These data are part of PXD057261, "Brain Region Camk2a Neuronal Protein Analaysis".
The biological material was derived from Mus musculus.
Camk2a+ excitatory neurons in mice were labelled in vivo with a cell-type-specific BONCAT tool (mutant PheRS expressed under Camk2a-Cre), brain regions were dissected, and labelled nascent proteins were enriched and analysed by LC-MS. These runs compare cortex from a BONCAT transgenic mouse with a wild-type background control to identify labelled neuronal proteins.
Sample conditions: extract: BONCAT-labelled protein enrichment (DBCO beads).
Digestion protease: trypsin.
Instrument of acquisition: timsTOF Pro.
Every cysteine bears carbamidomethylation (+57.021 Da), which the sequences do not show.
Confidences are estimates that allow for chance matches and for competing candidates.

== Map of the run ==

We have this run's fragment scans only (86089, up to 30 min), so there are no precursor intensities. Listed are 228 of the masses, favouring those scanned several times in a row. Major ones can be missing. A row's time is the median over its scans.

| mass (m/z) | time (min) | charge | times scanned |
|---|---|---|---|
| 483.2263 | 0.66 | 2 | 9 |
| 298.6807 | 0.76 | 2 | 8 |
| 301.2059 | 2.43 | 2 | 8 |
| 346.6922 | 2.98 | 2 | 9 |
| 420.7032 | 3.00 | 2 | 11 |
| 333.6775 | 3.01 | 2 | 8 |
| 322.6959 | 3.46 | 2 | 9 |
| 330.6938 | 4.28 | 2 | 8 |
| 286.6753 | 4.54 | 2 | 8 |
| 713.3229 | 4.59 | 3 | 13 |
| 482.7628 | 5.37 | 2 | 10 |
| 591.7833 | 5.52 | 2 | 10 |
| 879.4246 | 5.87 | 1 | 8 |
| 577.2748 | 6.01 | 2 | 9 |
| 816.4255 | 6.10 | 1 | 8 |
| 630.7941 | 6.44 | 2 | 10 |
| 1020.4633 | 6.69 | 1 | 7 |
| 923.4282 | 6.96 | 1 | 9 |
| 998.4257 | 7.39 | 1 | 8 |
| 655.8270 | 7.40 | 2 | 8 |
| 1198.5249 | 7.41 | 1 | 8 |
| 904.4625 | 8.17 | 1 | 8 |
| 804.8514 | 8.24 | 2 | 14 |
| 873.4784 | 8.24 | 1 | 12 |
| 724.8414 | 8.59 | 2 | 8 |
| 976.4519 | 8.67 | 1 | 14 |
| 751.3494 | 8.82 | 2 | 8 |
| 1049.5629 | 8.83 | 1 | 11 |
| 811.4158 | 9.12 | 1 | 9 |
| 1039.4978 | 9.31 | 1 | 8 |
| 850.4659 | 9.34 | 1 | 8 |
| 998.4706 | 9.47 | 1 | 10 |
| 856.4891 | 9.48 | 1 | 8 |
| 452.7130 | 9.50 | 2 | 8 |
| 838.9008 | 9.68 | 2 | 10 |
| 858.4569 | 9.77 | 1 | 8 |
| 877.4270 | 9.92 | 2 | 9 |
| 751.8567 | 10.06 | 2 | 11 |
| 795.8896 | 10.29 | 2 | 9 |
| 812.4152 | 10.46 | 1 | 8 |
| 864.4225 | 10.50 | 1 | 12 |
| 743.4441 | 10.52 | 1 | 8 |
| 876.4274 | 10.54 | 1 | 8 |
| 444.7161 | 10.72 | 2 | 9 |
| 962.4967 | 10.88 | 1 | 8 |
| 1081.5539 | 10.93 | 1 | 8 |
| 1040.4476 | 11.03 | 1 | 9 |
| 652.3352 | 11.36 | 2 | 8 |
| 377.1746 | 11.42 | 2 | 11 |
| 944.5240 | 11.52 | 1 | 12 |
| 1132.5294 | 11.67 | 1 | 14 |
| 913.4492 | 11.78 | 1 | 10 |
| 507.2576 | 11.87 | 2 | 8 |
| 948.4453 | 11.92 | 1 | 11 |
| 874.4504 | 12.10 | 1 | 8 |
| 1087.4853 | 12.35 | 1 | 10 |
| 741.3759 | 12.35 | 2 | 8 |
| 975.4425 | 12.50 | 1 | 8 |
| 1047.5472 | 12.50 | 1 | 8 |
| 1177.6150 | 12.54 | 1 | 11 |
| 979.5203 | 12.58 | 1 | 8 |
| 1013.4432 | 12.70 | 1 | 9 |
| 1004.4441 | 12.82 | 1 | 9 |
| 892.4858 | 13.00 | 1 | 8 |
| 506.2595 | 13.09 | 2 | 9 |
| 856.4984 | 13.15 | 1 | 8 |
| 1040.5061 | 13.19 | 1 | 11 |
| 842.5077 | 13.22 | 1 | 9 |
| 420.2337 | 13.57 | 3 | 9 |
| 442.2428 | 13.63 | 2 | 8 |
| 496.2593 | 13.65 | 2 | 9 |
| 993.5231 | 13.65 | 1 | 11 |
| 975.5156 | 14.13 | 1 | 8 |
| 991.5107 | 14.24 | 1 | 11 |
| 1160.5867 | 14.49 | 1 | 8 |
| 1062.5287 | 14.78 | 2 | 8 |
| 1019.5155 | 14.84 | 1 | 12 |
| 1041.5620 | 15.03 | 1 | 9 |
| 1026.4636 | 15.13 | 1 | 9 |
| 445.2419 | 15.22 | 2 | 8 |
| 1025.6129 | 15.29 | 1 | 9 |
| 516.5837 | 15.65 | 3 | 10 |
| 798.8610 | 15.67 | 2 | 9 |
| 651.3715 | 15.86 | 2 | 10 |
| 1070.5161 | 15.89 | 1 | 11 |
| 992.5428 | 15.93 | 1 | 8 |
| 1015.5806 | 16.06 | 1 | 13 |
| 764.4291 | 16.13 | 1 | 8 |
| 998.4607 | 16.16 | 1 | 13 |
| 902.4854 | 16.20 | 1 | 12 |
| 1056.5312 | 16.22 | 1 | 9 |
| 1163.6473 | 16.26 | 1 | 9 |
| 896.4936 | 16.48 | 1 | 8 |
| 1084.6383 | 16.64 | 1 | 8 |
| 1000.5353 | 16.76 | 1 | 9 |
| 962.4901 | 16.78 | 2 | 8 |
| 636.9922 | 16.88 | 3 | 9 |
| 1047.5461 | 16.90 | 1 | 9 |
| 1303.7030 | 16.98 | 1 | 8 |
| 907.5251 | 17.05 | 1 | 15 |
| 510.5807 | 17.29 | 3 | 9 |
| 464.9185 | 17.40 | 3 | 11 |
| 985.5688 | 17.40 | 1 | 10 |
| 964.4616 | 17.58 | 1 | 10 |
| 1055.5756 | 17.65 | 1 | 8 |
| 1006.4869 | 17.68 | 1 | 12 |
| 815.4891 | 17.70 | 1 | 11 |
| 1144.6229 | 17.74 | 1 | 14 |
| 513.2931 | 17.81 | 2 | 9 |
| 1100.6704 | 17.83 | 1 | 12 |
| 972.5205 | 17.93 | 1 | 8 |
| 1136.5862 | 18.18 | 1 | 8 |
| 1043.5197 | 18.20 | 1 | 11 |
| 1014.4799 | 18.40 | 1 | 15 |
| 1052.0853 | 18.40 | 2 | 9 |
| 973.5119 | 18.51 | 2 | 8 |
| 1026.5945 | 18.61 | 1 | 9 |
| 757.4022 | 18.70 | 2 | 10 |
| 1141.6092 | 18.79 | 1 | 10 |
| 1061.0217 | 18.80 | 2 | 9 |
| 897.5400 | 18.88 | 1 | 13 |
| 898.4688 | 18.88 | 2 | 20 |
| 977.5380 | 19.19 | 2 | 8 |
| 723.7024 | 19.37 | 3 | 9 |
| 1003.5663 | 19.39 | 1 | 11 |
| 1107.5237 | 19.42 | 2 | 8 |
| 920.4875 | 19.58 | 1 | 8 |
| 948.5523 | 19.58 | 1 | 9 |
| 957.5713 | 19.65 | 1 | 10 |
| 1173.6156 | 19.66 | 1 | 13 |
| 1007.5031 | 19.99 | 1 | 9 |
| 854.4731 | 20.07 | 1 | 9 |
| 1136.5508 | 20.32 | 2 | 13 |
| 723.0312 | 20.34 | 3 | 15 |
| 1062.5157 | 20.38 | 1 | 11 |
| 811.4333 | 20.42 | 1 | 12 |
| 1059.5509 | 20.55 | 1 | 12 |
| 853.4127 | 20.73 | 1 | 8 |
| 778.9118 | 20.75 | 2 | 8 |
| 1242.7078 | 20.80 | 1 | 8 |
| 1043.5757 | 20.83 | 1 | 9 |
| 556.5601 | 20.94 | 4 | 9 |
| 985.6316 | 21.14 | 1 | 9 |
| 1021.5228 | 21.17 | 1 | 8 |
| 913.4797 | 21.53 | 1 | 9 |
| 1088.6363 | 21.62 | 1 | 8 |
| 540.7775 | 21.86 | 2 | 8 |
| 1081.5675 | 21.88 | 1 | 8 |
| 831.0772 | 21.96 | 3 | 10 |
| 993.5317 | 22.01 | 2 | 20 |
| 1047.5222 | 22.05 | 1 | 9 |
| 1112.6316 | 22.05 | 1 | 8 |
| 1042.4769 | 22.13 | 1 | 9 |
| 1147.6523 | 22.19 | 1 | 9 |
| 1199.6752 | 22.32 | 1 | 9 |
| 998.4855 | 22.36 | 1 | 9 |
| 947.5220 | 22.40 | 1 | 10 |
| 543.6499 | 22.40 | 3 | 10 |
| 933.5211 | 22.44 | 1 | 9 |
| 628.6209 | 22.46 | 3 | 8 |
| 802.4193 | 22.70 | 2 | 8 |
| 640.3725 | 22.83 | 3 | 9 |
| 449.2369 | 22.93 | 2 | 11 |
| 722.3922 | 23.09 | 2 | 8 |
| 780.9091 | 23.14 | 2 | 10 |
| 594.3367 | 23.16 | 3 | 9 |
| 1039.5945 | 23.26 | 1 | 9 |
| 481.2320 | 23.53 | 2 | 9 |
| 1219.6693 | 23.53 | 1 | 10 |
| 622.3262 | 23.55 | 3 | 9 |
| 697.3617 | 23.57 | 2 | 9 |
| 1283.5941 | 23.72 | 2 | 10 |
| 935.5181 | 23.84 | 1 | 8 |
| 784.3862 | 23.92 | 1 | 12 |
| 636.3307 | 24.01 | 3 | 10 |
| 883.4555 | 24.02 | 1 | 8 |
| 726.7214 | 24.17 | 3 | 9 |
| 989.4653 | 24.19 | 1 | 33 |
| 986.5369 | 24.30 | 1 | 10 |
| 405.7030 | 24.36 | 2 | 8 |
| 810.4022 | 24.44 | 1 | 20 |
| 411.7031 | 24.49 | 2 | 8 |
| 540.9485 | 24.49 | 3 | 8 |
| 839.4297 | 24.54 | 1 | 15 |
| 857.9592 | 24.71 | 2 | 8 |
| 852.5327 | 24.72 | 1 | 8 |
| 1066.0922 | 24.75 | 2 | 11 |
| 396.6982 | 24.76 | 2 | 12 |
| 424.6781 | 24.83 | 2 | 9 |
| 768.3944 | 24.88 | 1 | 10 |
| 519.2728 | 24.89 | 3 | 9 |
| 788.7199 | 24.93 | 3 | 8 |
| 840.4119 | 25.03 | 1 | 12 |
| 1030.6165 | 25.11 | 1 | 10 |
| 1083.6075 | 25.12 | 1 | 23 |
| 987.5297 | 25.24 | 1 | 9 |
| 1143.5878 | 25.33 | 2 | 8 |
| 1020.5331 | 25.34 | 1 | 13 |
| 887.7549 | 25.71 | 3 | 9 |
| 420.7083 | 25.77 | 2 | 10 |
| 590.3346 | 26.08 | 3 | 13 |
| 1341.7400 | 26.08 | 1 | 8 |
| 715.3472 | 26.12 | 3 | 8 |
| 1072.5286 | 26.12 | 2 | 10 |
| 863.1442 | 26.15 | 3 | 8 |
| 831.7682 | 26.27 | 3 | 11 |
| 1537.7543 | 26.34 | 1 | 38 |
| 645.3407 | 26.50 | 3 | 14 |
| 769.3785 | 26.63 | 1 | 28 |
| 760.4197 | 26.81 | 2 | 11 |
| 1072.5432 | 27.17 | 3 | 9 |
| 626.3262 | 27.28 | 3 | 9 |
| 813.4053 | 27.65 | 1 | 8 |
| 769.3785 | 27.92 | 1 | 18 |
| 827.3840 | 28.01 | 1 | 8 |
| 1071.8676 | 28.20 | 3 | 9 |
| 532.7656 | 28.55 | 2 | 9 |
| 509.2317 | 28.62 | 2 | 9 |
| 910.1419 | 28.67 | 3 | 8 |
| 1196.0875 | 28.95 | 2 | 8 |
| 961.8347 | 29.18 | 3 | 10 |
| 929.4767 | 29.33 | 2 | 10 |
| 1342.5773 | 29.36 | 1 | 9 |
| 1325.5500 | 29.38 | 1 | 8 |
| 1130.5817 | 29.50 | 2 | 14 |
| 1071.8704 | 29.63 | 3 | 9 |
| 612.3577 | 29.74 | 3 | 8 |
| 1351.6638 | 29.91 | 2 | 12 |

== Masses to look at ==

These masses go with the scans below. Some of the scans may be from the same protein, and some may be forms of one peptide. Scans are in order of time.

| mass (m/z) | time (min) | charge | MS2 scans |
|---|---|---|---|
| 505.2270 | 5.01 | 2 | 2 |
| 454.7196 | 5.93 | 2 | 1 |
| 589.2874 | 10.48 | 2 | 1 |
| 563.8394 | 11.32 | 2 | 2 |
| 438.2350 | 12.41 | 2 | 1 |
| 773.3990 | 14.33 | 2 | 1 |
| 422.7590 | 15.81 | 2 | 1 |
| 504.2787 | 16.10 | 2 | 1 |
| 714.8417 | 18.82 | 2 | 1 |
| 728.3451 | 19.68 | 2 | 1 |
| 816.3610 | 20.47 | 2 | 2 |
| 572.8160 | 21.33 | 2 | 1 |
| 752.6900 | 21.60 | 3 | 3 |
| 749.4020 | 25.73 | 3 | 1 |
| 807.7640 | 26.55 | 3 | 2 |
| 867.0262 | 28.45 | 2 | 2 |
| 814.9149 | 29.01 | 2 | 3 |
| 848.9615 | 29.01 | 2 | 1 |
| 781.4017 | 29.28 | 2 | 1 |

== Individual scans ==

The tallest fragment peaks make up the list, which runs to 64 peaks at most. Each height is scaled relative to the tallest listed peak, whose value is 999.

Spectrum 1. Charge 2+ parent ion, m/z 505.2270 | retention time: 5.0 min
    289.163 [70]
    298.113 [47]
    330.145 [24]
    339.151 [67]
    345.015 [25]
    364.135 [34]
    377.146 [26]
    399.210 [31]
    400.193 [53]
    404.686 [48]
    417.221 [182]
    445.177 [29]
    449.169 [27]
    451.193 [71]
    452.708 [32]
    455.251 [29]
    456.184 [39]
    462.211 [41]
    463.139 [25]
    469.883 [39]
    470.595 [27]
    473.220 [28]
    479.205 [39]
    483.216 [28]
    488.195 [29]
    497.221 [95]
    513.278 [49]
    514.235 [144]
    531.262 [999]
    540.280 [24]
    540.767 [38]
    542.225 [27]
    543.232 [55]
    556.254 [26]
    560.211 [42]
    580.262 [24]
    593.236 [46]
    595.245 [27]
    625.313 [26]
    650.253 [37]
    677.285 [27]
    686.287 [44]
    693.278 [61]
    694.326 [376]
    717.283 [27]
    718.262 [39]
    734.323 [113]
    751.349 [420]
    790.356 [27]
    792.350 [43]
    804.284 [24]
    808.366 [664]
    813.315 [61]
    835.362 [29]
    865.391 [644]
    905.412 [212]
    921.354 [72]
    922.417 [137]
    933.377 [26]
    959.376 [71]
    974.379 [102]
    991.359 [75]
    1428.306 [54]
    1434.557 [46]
Candidate: SGGGGYNQNR (confidence 0.99)
Source protein: Heterogeneous nuclear ribonucleoprotein U-like protein 1 (Hnrnpul1, Q8VDM6)
What each peak is: 289.163 = y2+, 298.113 = b5-H2O+, 339.151 = y5-NH3++, 399.210 = y3-H2O+, 400.193 = y3-NH3+, 404.686 = y7++, 417.221 = y3+, 514.235 = y4-NH3+, 531.262 = y4+, 593.236 = b7+, 694.326 = y5+, 734.323 = y6-NH3+, 751.349 = y6+, 808.366 = y7+, 865.391 = y8+, 922.417 = y9+

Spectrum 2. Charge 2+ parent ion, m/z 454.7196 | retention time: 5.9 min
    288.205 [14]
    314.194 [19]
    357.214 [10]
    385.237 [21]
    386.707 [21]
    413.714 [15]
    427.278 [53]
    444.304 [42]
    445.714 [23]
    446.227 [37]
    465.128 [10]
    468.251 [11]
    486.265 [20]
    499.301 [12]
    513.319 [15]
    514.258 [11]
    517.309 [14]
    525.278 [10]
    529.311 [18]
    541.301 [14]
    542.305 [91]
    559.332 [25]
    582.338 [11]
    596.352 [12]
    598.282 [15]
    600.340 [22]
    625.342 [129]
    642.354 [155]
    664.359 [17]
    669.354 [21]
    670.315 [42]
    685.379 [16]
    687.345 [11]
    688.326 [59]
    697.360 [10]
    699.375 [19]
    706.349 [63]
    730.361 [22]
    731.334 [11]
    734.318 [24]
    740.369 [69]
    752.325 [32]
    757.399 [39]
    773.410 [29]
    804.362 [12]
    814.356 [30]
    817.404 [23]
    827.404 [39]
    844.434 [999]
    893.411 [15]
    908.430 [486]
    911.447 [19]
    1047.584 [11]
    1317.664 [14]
Candidate: SDM[Oxidation]DLRR (confidence 0.90)
Source protein: Alpha-centractin (Actr1a, P61164) (or a close relative)
What each peak is: 314.194 = y2-NH3+, 427.278 = y3-NH3+, 444.304 = y3+, 445.714 = p-H2O++, 465.128 = b4+, 542.305 = y4-NH3+, 559.332 = y4+, 670.315 = b6-CH4SO+, 734.318 = b6+, 757.399 = y6-CH4SO+, 804.362 = y6-NH3+, 908.430 = p+

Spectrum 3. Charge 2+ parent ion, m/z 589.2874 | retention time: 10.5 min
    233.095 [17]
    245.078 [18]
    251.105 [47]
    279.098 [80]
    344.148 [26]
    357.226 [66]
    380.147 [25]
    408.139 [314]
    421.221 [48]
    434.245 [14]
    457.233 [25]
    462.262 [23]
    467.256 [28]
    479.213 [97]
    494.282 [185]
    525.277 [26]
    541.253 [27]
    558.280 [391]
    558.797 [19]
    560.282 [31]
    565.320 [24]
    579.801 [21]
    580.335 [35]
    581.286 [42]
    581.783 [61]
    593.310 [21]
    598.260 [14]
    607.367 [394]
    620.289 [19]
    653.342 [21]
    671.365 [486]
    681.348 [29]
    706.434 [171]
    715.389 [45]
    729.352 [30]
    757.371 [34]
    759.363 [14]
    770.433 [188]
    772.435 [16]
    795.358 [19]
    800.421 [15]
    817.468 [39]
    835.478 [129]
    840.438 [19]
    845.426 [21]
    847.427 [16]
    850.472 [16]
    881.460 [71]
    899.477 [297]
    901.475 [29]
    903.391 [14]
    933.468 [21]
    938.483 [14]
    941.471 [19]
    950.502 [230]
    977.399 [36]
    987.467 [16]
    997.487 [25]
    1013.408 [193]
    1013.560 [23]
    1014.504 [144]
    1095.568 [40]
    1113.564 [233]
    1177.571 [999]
Candidate: YDEVLHM[Oxidation]VR (confidence 0.99)
Source protein: Coatomer subunit alpha (Copa, Q8CIE6)
What each peak is: 251.105 = a2+, 279.098 = b2+, 357.226 = y3-CH4SO+, 380.147 = a3+, 408.139 = b3+, 421.221 = y3+, 494.282 = y4-CH4SO+, 541.253 = y4-NH3+, 558.280 = y4+, 607.367 = y5-CH4SO+, 620.289 = b5+, 671.365 = y5+, 706.434 = y6-CH4SO+, 770.433 = y6+, 835.478 = y7-CH4SO+, 881.460 = y7-H2O+, 899.477 = y7+, 950.502 = y8-CH4SO+, 997.487 = y8-NH3+, 1014.504 = y8+, 1177.571 = p+

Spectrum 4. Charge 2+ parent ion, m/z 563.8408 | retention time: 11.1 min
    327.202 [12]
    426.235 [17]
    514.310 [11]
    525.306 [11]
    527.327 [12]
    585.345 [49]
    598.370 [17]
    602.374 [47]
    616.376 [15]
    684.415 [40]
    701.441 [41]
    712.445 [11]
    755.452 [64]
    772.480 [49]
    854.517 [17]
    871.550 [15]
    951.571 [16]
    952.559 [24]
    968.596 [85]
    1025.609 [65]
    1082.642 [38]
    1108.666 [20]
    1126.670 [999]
Candidate: TGPVAVASLRR (confidence 0.99)
Source protein: RIKEN cDNA D430041D05 gene (D430041D05Rik, A0A2R8VKG2)
What each peak is: 426.235 = b5+, 514.310 = y4-NH3+, 525.306 = b6+, 585.345 = y5-NH3+, 602.374 = y5+, 684.415 = y6-NH3+, 701.441 = y6+, 755.452 = y7-NH3+, 772.480 = y7+, 854.517 = y8-NH3+, 871.550 = y8+, 951.571 = y9-NH3+, 952.559 = b10+, 968.596 = y9+, 1126.670 = p+

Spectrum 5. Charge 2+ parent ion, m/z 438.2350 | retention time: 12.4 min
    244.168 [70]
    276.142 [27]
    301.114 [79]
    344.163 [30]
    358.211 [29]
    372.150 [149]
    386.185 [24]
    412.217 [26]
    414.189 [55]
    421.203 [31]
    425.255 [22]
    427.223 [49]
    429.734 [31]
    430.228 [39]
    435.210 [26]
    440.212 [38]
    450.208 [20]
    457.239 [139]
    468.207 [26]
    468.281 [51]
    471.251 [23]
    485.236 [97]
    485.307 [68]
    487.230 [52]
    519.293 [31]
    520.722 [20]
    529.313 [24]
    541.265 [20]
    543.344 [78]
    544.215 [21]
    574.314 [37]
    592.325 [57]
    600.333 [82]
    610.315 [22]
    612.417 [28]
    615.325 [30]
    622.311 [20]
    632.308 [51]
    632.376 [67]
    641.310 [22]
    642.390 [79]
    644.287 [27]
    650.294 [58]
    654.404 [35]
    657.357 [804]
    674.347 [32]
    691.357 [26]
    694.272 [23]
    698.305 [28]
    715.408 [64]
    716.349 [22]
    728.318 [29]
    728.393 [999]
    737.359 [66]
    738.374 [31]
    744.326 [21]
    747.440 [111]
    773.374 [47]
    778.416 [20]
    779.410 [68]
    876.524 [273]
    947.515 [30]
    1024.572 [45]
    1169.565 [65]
Candidate: FAGDQIPK (confidence 0.99)
Source protein: Alpha-centractin (Actr1a, P61164) (or a close relative)
What each peak is: 244.168 = y2+, 301.114 = int(GDQ), 372.150 = int(AGDQ), 468.281 = y4-NH3+, 485.307 = y4+, 600.333 = y5+, 632.308 = b6+, 657.357 = y6+, 728.393 = y7+

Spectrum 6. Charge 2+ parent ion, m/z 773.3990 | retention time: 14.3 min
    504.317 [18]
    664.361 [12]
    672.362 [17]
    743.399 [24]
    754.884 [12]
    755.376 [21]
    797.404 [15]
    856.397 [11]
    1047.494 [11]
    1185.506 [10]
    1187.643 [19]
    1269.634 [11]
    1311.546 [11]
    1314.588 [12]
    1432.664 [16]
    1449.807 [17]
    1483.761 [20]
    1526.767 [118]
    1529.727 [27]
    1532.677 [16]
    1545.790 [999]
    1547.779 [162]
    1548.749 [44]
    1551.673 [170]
Candidate: SVGDERPATEPLFK (confidence 0.60) / anything else (confidence 0.40)
Source protein: Spectrin beta chain (Sptb, Q3UGX2), if the peptide is right
What each peak is: 504.317 = y4+, 1187.643 = y10+, 1545.790 = p+

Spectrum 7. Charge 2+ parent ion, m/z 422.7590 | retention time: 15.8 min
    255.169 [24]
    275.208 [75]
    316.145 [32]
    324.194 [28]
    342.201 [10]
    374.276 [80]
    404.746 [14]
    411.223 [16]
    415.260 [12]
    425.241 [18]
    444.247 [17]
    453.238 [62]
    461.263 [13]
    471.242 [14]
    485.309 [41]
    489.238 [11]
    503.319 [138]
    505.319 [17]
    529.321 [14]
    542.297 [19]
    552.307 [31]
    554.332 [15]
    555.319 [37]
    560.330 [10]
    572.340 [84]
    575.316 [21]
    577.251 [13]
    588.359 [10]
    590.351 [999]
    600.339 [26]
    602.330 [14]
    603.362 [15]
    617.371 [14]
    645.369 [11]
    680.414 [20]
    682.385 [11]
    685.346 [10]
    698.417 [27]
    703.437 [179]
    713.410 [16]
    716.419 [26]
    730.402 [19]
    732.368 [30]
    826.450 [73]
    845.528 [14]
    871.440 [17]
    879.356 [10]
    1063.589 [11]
Candidate: [Formyl]-LLSEVKK (confidence 0.85) / anything else (confidence 0.15)
Source protein: Alpha-centractin (Actr1a, P61164) (or a close relative)
What each peak is: 255.169 = b2+, 275.208 = y2+, 324.194 = b3-H2O+, 342.201 = b3+, 374.276 = y3+, 444.247 = int(SEVK), 453.238 = b4-H2O+, 471.242 = b4+, 485.309 = y4-H2O+, 503.319 = y4+, 552.307 = b5-H2O+, 572.340 = y5-H2O+, 590.351 = y5+, 698.417 = b6+, 703.437 = y6+

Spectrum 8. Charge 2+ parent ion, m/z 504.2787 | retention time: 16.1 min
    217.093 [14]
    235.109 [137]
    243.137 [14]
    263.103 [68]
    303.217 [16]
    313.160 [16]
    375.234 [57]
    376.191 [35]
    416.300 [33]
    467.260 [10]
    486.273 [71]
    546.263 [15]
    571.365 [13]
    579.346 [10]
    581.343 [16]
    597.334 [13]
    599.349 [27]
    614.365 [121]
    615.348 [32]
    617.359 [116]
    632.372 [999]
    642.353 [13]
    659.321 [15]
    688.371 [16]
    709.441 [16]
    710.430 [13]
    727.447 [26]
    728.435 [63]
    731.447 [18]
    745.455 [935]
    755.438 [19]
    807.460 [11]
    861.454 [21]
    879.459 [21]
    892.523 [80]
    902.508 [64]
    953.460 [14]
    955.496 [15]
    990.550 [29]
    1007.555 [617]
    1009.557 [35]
Candidate: DFLESIRK (confidence 0.99)
Source protein: Exocyst complex component 6B (Exoc6b, A6H5Z3)
What each peak is: 235.109 = a2+, 243.137 = int(LE), 263.103 = b2+, 303.217 = y2+, 376.191 = b3+, 416.300 = y3+, 614.365 = y5-H2O+, 615.348 = y5-NH3+, 632.372 = y5+, 727.447 = y6-H2O+, 728.435 = y6-NH3+, 745.455 = y6+, 861.454 = b7+, 892.523 = y7+, 1007.555 = p+

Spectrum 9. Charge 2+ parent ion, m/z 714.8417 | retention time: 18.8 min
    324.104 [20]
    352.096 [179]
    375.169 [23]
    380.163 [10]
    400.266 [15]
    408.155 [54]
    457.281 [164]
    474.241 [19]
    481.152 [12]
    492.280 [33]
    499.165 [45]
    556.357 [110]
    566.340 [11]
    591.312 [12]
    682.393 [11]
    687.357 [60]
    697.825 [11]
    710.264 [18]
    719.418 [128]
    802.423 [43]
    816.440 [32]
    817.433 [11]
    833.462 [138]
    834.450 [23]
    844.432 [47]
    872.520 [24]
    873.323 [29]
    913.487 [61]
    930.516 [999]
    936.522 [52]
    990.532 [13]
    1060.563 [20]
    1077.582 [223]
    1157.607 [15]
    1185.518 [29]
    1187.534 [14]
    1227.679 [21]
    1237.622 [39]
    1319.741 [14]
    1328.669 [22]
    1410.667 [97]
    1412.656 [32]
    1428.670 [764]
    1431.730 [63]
Candidate: [Formyl]-YCFPNYVGRPK (confidence 0.85) / anything else (confidence 0.15)
Source protein: Alpha-centractin (Actr1a, P61164) (or a close relative)
What each peak is: 324.104 = a2+, 352.096 = b2+, 375.169 = int(PNY), 400.266 = y3+, 481.152 = b3-H2O+, 499.165 = b3+, 556.357 = y5+, 687.357 = int(PNYVGR), 710.264 = b5+, 719.418 = y6+, 816.440 = y7-NH3+, 833.462 = y7+, 873.323 = b6+, 913.487 = y8-NH3+, 930.516 = y8+, 1060.563 = y9-NH3+, 1077.582 = y9+, 1185.518 = b9+, 1237.622 = y10+, 1428.670 = p+

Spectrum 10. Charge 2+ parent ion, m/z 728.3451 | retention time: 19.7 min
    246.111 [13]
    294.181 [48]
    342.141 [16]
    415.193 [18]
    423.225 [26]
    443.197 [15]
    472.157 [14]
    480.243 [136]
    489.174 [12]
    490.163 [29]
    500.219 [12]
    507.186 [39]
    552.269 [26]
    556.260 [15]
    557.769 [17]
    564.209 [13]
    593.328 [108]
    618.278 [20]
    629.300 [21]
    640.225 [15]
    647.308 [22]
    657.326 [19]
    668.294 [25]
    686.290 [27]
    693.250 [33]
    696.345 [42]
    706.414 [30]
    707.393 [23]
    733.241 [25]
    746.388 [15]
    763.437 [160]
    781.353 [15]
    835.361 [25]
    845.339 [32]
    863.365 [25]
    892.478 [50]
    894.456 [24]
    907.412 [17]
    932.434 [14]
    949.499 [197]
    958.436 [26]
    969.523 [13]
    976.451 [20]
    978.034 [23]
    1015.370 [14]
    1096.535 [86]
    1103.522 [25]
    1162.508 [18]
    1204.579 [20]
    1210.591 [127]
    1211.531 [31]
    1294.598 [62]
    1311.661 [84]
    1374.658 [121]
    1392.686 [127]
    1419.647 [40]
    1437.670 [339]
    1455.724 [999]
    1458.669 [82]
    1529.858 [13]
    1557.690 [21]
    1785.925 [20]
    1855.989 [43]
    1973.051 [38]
Candidate: SGTNM[Oxidation]GEGLLGEFK (confidence 0.99)
Source protein: Diacylglycerol kinase epsilon (Dgke, Q9R1C6)
What each peak is: 246.111 = b3+, 294.181 = y2+, 342.141 = b4-H2O+, 423.225 = y3+, 480.243 = y4+, 489.174 = b5-H2O+, 490.163 = b5-NH3+, 507.186 = b5+, 564.209 = b6+, 593.328 = y5+, 647.308 = y12-H2O++, 693.250 = b7+, 696.345 = p-CH4SO++, 706.414 = y6+, 733.241 = b8-NH3+, 763.437 = y7+, 835.361 = a9+, 845.339 = b9-H2O+, 863.365 = b9+, 892.478 = y8+, 949.499 = y9+, 958.436 = b10-H2O+, 976.451 = b10+, 1096.535 = y10+, 1162.508 = b12+, 1210.591 = y11+, 1294.598 = y12-NH3+

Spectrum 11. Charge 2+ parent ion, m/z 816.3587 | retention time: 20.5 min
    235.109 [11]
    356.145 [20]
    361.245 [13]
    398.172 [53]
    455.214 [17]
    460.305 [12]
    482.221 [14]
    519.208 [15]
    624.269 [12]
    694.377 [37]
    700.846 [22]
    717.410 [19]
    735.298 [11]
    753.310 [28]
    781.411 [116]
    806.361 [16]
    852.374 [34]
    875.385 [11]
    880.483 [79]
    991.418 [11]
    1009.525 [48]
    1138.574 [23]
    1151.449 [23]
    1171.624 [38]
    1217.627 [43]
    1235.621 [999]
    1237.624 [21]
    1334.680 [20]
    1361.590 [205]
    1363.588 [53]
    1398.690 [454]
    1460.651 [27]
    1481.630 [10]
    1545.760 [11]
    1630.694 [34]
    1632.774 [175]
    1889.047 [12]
Candidate: GNVPLCSYCVFCR (confidence 0.90)
Source protein: Diacylglycerol kinase epsilon (Dgke, Q9R1C6)
What each peak is: 482.221 = y3+, 991.418 = y7+, 1151.449 = y8+, 1361.590 = y10+, 1460.651 = y11+
Looks chimeric with: SFYPEEVSSM[Oxidation]VLTK (2+), giving 235.109 = b2+, 361.245 = y3+, 398.172 = b3+, 624.269 = b5+, 753.310 = b6+, 880.483 = y8+, 1009.525 = y9+, 1138.574 = y10+, 1235.621 = y11+, 1398.690 = y12+, 1545.760 = y13+

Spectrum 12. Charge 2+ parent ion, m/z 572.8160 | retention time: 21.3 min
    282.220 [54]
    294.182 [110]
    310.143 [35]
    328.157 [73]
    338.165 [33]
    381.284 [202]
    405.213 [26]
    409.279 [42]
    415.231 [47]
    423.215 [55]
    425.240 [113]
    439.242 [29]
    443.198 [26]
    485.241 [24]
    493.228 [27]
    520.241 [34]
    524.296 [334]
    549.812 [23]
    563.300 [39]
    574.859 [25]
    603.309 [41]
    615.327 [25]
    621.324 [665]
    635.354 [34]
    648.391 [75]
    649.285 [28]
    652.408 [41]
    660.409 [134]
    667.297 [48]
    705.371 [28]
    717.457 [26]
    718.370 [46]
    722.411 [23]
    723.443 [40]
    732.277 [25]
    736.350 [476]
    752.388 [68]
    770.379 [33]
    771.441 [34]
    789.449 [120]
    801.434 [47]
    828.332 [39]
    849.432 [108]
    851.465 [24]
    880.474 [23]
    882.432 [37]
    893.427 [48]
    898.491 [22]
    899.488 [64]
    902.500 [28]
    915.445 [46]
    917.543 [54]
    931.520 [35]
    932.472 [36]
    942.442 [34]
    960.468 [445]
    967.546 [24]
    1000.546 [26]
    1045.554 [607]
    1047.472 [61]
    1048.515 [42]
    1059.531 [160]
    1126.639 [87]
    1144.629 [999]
Candidate: VLT[Dehydrated]IDPTEFK (confidence 0.90)
Source protein: Coatomer subunit alpha (Copa, Q8CIE6)
What each peak is: 294.182 = y2+, 381.284 = a4+, 405.213 = y3-H2O+, 409.279 = b4+, 425.240 = int(LT[Dehydrated]ID), 603.309 = y5-H2O+, 621.324 = y5+, 722.411 = b7+, 736.350 = y6+, 849.432 = y7+, 851.465 = b8+, 915.445 = y8-NH3+, 932.472 = y8+, 1045.554 = y9+, 1144.629 = p+

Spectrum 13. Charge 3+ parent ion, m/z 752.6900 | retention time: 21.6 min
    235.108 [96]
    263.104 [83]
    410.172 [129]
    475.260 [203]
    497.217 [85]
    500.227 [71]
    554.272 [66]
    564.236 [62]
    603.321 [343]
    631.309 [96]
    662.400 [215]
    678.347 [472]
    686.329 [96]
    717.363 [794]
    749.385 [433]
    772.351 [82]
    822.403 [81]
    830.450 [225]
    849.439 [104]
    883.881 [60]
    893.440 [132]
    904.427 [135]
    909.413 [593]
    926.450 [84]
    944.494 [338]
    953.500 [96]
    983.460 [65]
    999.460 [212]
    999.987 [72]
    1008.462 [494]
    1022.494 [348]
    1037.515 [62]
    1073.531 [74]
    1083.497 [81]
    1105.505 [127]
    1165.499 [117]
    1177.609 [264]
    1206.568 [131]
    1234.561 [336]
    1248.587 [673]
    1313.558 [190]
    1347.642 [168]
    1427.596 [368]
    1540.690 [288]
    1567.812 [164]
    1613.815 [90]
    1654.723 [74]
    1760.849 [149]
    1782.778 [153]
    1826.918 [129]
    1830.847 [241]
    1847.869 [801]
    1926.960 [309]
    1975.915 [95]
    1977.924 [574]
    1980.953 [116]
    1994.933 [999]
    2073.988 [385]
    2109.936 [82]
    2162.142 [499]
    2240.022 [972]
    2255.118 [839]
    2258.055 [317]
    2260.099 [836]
Candidate: EVEHVLDADPELCAPFAESK (confidence 0.90)
Source protein: RIKEN cDNA D430041D05 gene (D430041D05Rik, A0A2R8VKG2)
What each peak is: 678.347 = y6+, 749.385 = y7+, 822.403 = b7+, 893.440 = b8+, 909.413 = y8+, 1008.462 = b9+, 1022.494 = y9+, 1105.505 = b10+, 1206.568 = a11+, 1234.561 = b11+, 1248.587 = y11+, 1347.642 = b12+, 2109.936 = b19+
Looks chimeric with: DFFSM[Oxidation]KPEWENLNQSNVR (3+), giving 263.104 = b2+, 410.172 = b3+, 475.260 = y4+, 603.321 = y5+, 717.363 = y6+, 830.450 = y7+, 944.494 = y8+, 1073.531 = y9+, 1313.558 = b10+, 1427.596 = b11+, 1654.723 = b13+, 1760.849 = y14+, 1782.778 = b14+, 1847.869 = y15+, 1994.933 = y16+

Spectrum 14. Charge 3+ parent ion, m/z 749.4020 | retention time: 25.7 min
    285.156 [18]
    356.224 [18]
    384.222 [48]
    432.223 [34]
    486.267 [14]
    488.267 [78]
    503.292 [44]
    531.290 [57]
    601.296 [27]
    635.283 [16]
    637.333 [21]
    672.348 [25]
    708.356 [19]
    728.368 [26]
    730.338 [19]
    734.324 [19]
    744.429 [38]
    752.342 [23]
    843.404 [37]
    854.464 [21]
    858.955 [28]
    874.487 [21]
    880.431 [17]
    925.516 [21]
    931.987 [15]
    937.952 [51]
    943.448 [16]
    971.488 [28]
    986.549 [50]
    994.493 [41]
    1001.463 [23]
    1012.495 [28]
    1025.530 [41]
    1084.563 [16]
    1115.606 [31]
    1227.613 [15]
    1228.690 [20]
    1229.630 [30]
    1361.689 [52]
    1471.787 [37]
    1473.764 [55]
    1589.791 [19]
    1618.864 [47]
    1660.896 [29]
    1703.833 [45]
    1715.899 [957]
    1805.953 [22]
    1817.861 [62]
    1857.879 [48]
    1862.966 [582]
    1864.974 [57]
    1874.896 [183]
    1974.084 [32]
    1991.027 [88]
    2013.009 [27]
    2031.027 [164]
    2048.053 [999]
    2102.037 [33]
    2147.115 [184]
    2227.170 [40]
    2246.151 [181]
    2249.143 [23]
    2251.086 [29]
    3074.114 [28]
Candidate: VVGQFPFQDIELEKQPFPK (confidence 0.99)
Source protein: Exocyst complex component 6B (Exoc6b, A6H5Z3)
What each peak is: 285.156 = int(VGQ), 384.222 = b4+, 432.223 = int(VGQF), 531.290 = b5+, 601.296 = int(PFQDI), 730.338 = int(PFQDIE), 744.429 = y6+, 931.987 = y15++, 986.549 = y8+, 1001.463 = b9-NH3+, 1115.606 = y9+, 1228.690 = y10+, 1471.787 = y12+, 1618.864 = y13+, 1715.899 = y14+, 1862.966 = y15+, 1991.027 = y16+, 2031.027 = y17-NH3+, 2048.053 = y17+, 2147.115 = y18+

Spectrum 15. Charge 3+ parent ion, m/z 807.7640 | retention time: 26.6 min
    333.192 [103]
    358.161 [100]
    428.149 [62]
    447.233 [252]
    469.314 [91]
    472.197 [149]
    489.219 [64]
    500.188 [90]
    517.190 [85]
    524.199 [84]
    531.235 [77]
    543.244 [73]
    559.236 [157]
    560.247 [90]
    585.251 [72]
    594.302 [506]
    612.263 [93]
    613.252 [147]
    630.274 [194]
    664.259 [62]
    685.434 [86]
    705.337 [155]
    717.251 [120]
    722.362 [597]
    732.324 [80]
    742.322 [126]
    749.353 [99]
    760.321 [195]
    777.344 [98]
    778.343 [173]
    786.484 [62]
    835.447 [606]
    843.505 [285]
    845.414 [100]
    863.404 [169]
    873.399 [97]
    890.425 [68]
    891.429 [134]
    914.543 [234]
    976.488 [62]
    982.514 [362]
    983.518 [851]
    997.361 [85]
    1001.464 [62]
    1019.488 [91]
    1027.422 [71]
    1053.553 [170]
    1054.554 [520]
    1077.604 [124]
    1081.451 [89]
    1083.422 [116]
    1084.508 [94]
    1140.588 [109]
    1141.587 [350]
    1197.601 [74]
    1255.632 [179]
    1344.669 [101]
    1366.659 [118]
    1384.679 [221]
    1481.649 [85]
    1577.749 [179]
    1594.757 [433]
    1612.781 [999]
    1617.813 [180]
Candidate: KIQVPNCDEIFYAGTGNLLLR (confidence 0.90)
Source protein: Coatomer subunit alpha (Copa, Q8CIE6)
What each peak is: 469.314 = b4+, 685.434 = y6+, 786.484 = y7+, 843.505 = y8+, 914.543 = y9+, 1077.604 = y10+, 1084.508 = b9+, 1197.601 = b10+, 1344.669 = b11+
Looks chimeric with: LDENSAFLQFNWK (2+), giving 333.192 = y2+, 358.161 = b3+, 447.233 = y3+, 559.236 = b5+, 594.302 = y4+, 630.274 = b6+, 722.362 = y5+, 777.344 = b7+, 835.447 = y6+, 890.425 = b8+, 982.514 = y7+, 1053.553 = y8+, 1140.588 = y9+

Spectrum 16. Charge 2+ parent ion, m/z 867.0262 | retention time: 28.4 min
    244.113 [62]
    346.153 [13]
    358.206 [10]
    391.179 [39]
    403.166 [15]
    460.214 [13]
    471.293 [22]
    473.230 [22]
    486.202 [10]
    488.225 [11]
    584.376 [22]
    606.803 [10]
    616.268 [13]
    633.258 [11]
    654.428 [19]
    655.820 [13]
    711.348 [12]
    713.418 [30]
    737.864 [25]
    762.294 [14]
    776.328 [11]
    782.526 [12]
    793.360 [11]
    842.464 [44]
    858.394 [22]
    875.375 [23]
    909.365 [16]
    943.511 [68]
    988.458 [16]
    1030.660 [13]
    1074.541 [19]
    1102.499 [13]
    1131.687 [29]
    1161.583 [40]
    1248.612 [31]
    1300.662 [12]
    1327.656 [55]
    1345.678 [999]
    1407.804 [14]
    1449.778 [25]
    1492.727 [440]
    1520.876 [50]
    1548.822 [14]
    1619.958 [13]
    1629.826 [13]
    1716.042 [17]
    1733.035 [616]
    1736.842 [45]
Candidate: LVLEFTFTKPVLAVR (confidence 0.90)
Source protein: WD repeat domain phosphoinositide-interacting protein 4 (Wdr45, Q91VM3)
What each peak is: 654.428 = y6+, 782.526 = y7+, 1030.660 = y9+, 1131.687 = y10+, 1407.804 = y12+, 1520.876 = y13+, 1619.958 = y14+, 1733.035 = p+

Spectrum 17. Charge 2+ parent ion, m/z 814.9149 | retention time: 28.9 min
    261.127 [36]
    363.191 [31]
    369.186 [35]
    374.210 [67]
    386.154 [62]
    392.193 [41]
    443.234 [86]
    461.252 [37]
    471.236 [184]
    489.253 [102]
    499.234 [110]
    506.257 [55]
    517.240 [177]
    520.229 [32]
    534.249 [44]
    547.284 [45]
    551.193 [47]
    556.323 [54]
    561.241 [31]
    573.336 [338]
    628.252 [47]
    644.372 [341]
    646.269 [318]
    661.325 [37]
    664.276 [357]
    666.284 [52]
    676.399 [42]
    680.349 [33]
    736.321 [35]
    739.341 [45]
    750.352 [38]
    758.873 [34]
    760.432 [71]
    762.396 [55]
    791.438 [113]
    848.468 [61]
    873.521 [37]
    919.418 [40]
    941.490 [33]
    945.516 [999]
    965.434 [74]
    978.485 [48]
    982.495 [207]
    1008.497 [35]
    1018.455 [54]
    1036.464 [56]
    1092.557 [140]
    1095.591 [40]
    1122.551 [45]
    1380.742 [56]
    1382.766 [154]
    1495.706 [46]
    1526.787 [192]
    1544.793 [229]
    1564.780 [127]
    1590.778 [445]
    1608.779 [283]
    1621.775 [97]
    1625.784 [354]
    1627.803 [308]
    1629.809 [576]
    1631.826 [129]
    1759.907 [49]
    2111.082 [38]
Candidate: LM[Oxidation]LCLPVLEM[Oxidation]YSK (confidence 0.90)
Source protein: Exocyst complex component 6B (Exoc6b, A6H5Z3)
What each peak is: 261.127 = b2+, 374.210 = b3+, 534.249 = b4+, 982.495 = y8+, 1095.591 = y9+

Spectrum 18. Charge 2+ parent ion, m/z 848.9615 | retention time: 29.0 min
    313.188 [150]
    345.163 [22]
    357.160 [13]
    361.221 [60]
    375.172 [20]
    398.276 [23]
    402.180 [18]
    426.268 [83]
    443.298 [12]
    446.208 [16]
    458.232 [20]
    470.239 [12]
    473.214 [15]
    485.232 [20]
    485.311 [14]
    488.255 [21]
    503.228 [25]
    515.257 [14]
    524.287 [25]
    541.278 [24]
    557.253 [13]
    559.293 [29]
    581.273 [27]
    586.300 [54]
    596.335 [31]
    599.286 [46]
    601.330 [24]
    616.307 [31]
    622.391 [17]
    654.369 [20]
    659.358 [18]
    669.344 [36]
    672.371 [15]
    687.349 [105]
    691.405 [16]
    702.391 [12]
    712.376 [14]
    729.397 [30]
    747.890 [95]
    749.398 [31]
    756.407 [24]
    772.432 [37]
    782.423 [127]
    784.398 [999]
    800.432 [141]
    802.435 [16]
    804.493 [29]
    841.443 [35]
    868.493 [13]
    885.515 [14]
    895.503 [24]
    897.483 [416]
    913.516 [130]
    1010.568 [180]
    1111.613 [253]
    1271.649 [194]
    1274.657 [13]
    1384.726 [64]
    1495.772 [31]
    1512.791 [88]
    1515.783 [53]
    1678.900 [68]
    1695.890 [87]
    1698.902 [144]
Candidate: ALQLCTLLPYYSVR (confidence 0.99)
Source protein: Diacylglycerol kinase epsilon (Dgke, Q9R1C6)
What each peak is: 313.188 = b3+, 357.160 = int(LCT-H2O), 361.221 = y3+, 375.172 = int(LCT), 398.276 = a4+, 402.180 = int(QLC), 426.268 = b4+, 488.255 = int(LCTL), 503.228 = int(QLCT), 524.287 = y4+, 586.300 = b5+, 659.358 = a6+, 669.344 = b6-H2O+, 687.349 = b6+, 747.890 = y12-H2O++, 782.423 = b7-H2O+, 784.398 = y6+, 800.432 = b7+, 895.503 = b8-H2O+, 897.483 = y7+, 913.516 = b8+, 1010.568 = b9+, 1111.613 = y9+, 1271.649 = y10+, 1384.726 = y11+, 1495.772 = y12-NH3+, 1512.791 = y12+

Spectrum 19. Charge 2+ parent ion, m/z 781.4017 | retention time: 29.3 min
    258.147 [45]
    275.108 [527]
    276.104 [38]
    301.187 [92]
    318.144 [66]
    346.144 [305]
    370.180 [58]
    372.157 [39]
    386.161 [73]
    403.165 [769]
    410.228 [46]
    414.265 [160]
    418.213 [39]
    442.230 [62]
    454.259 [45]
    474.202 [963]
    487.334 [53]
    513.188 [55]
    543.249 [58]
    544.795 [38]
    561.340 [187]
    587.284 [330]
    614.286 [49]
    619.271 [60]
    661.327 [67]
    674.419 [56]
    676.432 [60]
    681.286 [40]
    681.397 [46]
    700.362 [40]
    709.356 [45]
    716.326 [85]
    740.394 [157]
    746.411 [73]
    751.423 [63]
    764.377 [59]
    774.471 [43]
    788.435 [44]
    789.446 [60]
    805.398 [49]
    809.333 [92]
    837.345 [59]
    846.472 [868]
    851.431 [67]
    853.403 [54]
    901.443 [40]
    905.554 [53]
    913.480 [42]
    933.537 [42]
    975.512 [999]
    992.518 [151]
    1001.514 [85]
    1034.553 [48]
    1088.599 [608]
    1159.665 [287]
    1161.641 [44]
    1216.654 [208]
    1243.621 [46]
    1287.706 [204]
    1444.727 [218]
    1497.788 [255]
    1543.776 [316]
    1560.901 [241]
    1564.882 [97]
Candidate: [Formyl]-VM[Oxidation]AGALEGDIFIGPK (confidence 0.55) / [Formyl]-VM[Oxidation]AGALEGDLFIGPK (confidence 0.30)
The I/L forms fit the peaks equally well.
Source protein: Alpha-centractin (Actr1a, P61164) (or a close relative)
What each peak is for the first candidate: 275.108 = b2+, 301.187 = y3+, 318.144 = a3+, 346.144 = b3+, 403.165 = b4+, 414.265 = y4+, 474.202 = b5+, 544.795 = y10++, 561.340 = y5+, 587.284 = b6+, 674.419 = y6+, 709.356 = y14-NH3++, 716.326 = b7+, 789.446 = y7+, 846.472 = y8+, 975.512 = y9+, 1088.599 = y10+, 1216.654 = y12+, 1243.621 = b12-H2O+, 1287.706 = y13+

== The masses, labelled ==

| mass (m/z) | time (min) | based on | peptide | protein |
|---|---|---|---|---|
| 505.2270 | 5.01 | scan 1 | SGGGGYNQNR | Hnrnpul1 |
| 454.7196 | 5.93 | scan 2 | SDM[Oxidation]DLRR | Actr1a (or a close relative) |
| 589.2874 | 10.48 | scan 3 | YDEVLHM[Oxidation]VR | Copa |
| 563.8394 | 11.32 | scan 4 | TGPVAVASLRR | RIKEN cDNA D430041D05 gene (A0A2R8VKG2) |
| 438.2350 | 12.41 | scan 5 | FAGDQIPK | Actr1a (or a close relative) |
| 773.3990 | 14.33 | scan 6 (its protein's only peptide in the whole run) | SVGDERPATEPLFK (uncertain) | Sptb, if the peptide is right (rests on one peptide) |
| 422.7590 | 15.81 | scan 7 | [Formyl]-LLSEVKK | Actr1a (or a close relative) |
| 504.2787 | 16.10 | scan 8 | DFLESIRK | Exoc6b |
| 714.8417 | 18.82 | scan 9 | [Formyl]-YCFPNYVGRPK | Actr1a (or a close relative) |
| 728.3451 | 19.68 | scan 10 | SGTNM[Oxidation]GEGLLGEFK | Dgke |
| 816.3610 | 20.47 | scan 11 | GNVPLCSYCVFCR | Dgke |
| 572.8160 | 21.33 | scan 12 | VLT[Dehydrated]IDPTEFK | Copa |
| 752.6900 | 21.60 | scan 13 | EVEHVLDADPELCAPFAESK | RIKEN cDNA D430041D05 gene (A0A2R8VKG2) |
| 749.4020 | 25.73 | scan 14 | VVGQFPFQDIELEKQPFPK | Exoc6b |
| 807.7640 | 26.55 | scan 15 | KIQVPNCDEIFYAGTGNLLLR | Copa |
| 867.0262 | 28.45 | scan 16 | LVLEFTFTKPVLAVR | Wdr45 |
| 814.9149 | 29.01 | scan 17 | LM[Oxidation]LCLPVLEM[Oxidation]YSK | Exoc6b |
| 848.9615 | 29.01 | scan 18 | ALQLCTLLPYYSVR | Dgke |
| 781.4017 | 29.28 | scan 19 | [Formyl]-VM[Oxidation]AGALEGDIFIGPK (I or L uncertain) | Actr1a (or a close relative) |

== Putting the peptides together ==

- Scans 2, 5, 7, 9 and 19: 5 peptides of Alpha-centractin (Actr1a, P61164). These scans cover residues 25-43, 47-61, 286-292 and 314-320 of its 376 residues. Each could also come from a close relative.
- Scans 3, 12 and 15: 3 peptides of Coatomer subunit alpha (Copa, Q8CIE6). These scans cover residues 447-467, 589-598 and 608-616 of its 1224 residues.
- Scans 4 and 13: 2 peptides of RIKEN cDNA D430041D05 gene (D430041D05Rik, A0A2R8VKG2). These scans cover residues 1692-1711 and 1896-1906 of its 2099 residues.
- Scans 8, 14 and 17: 3 peptides of Exocyst complex component 6B (Exoc6b, A6H5Z3). These scans cover residues 133-145, 203-210 and 467-485 of its 810 residues.
- Scans 10, 11 and 18: 3 peptides of Diacylglycerol kinase epsilon (Dgke, Q9R1C6). These scans cover residues 127-139, 225-238 and 257-270 of its 564 residues.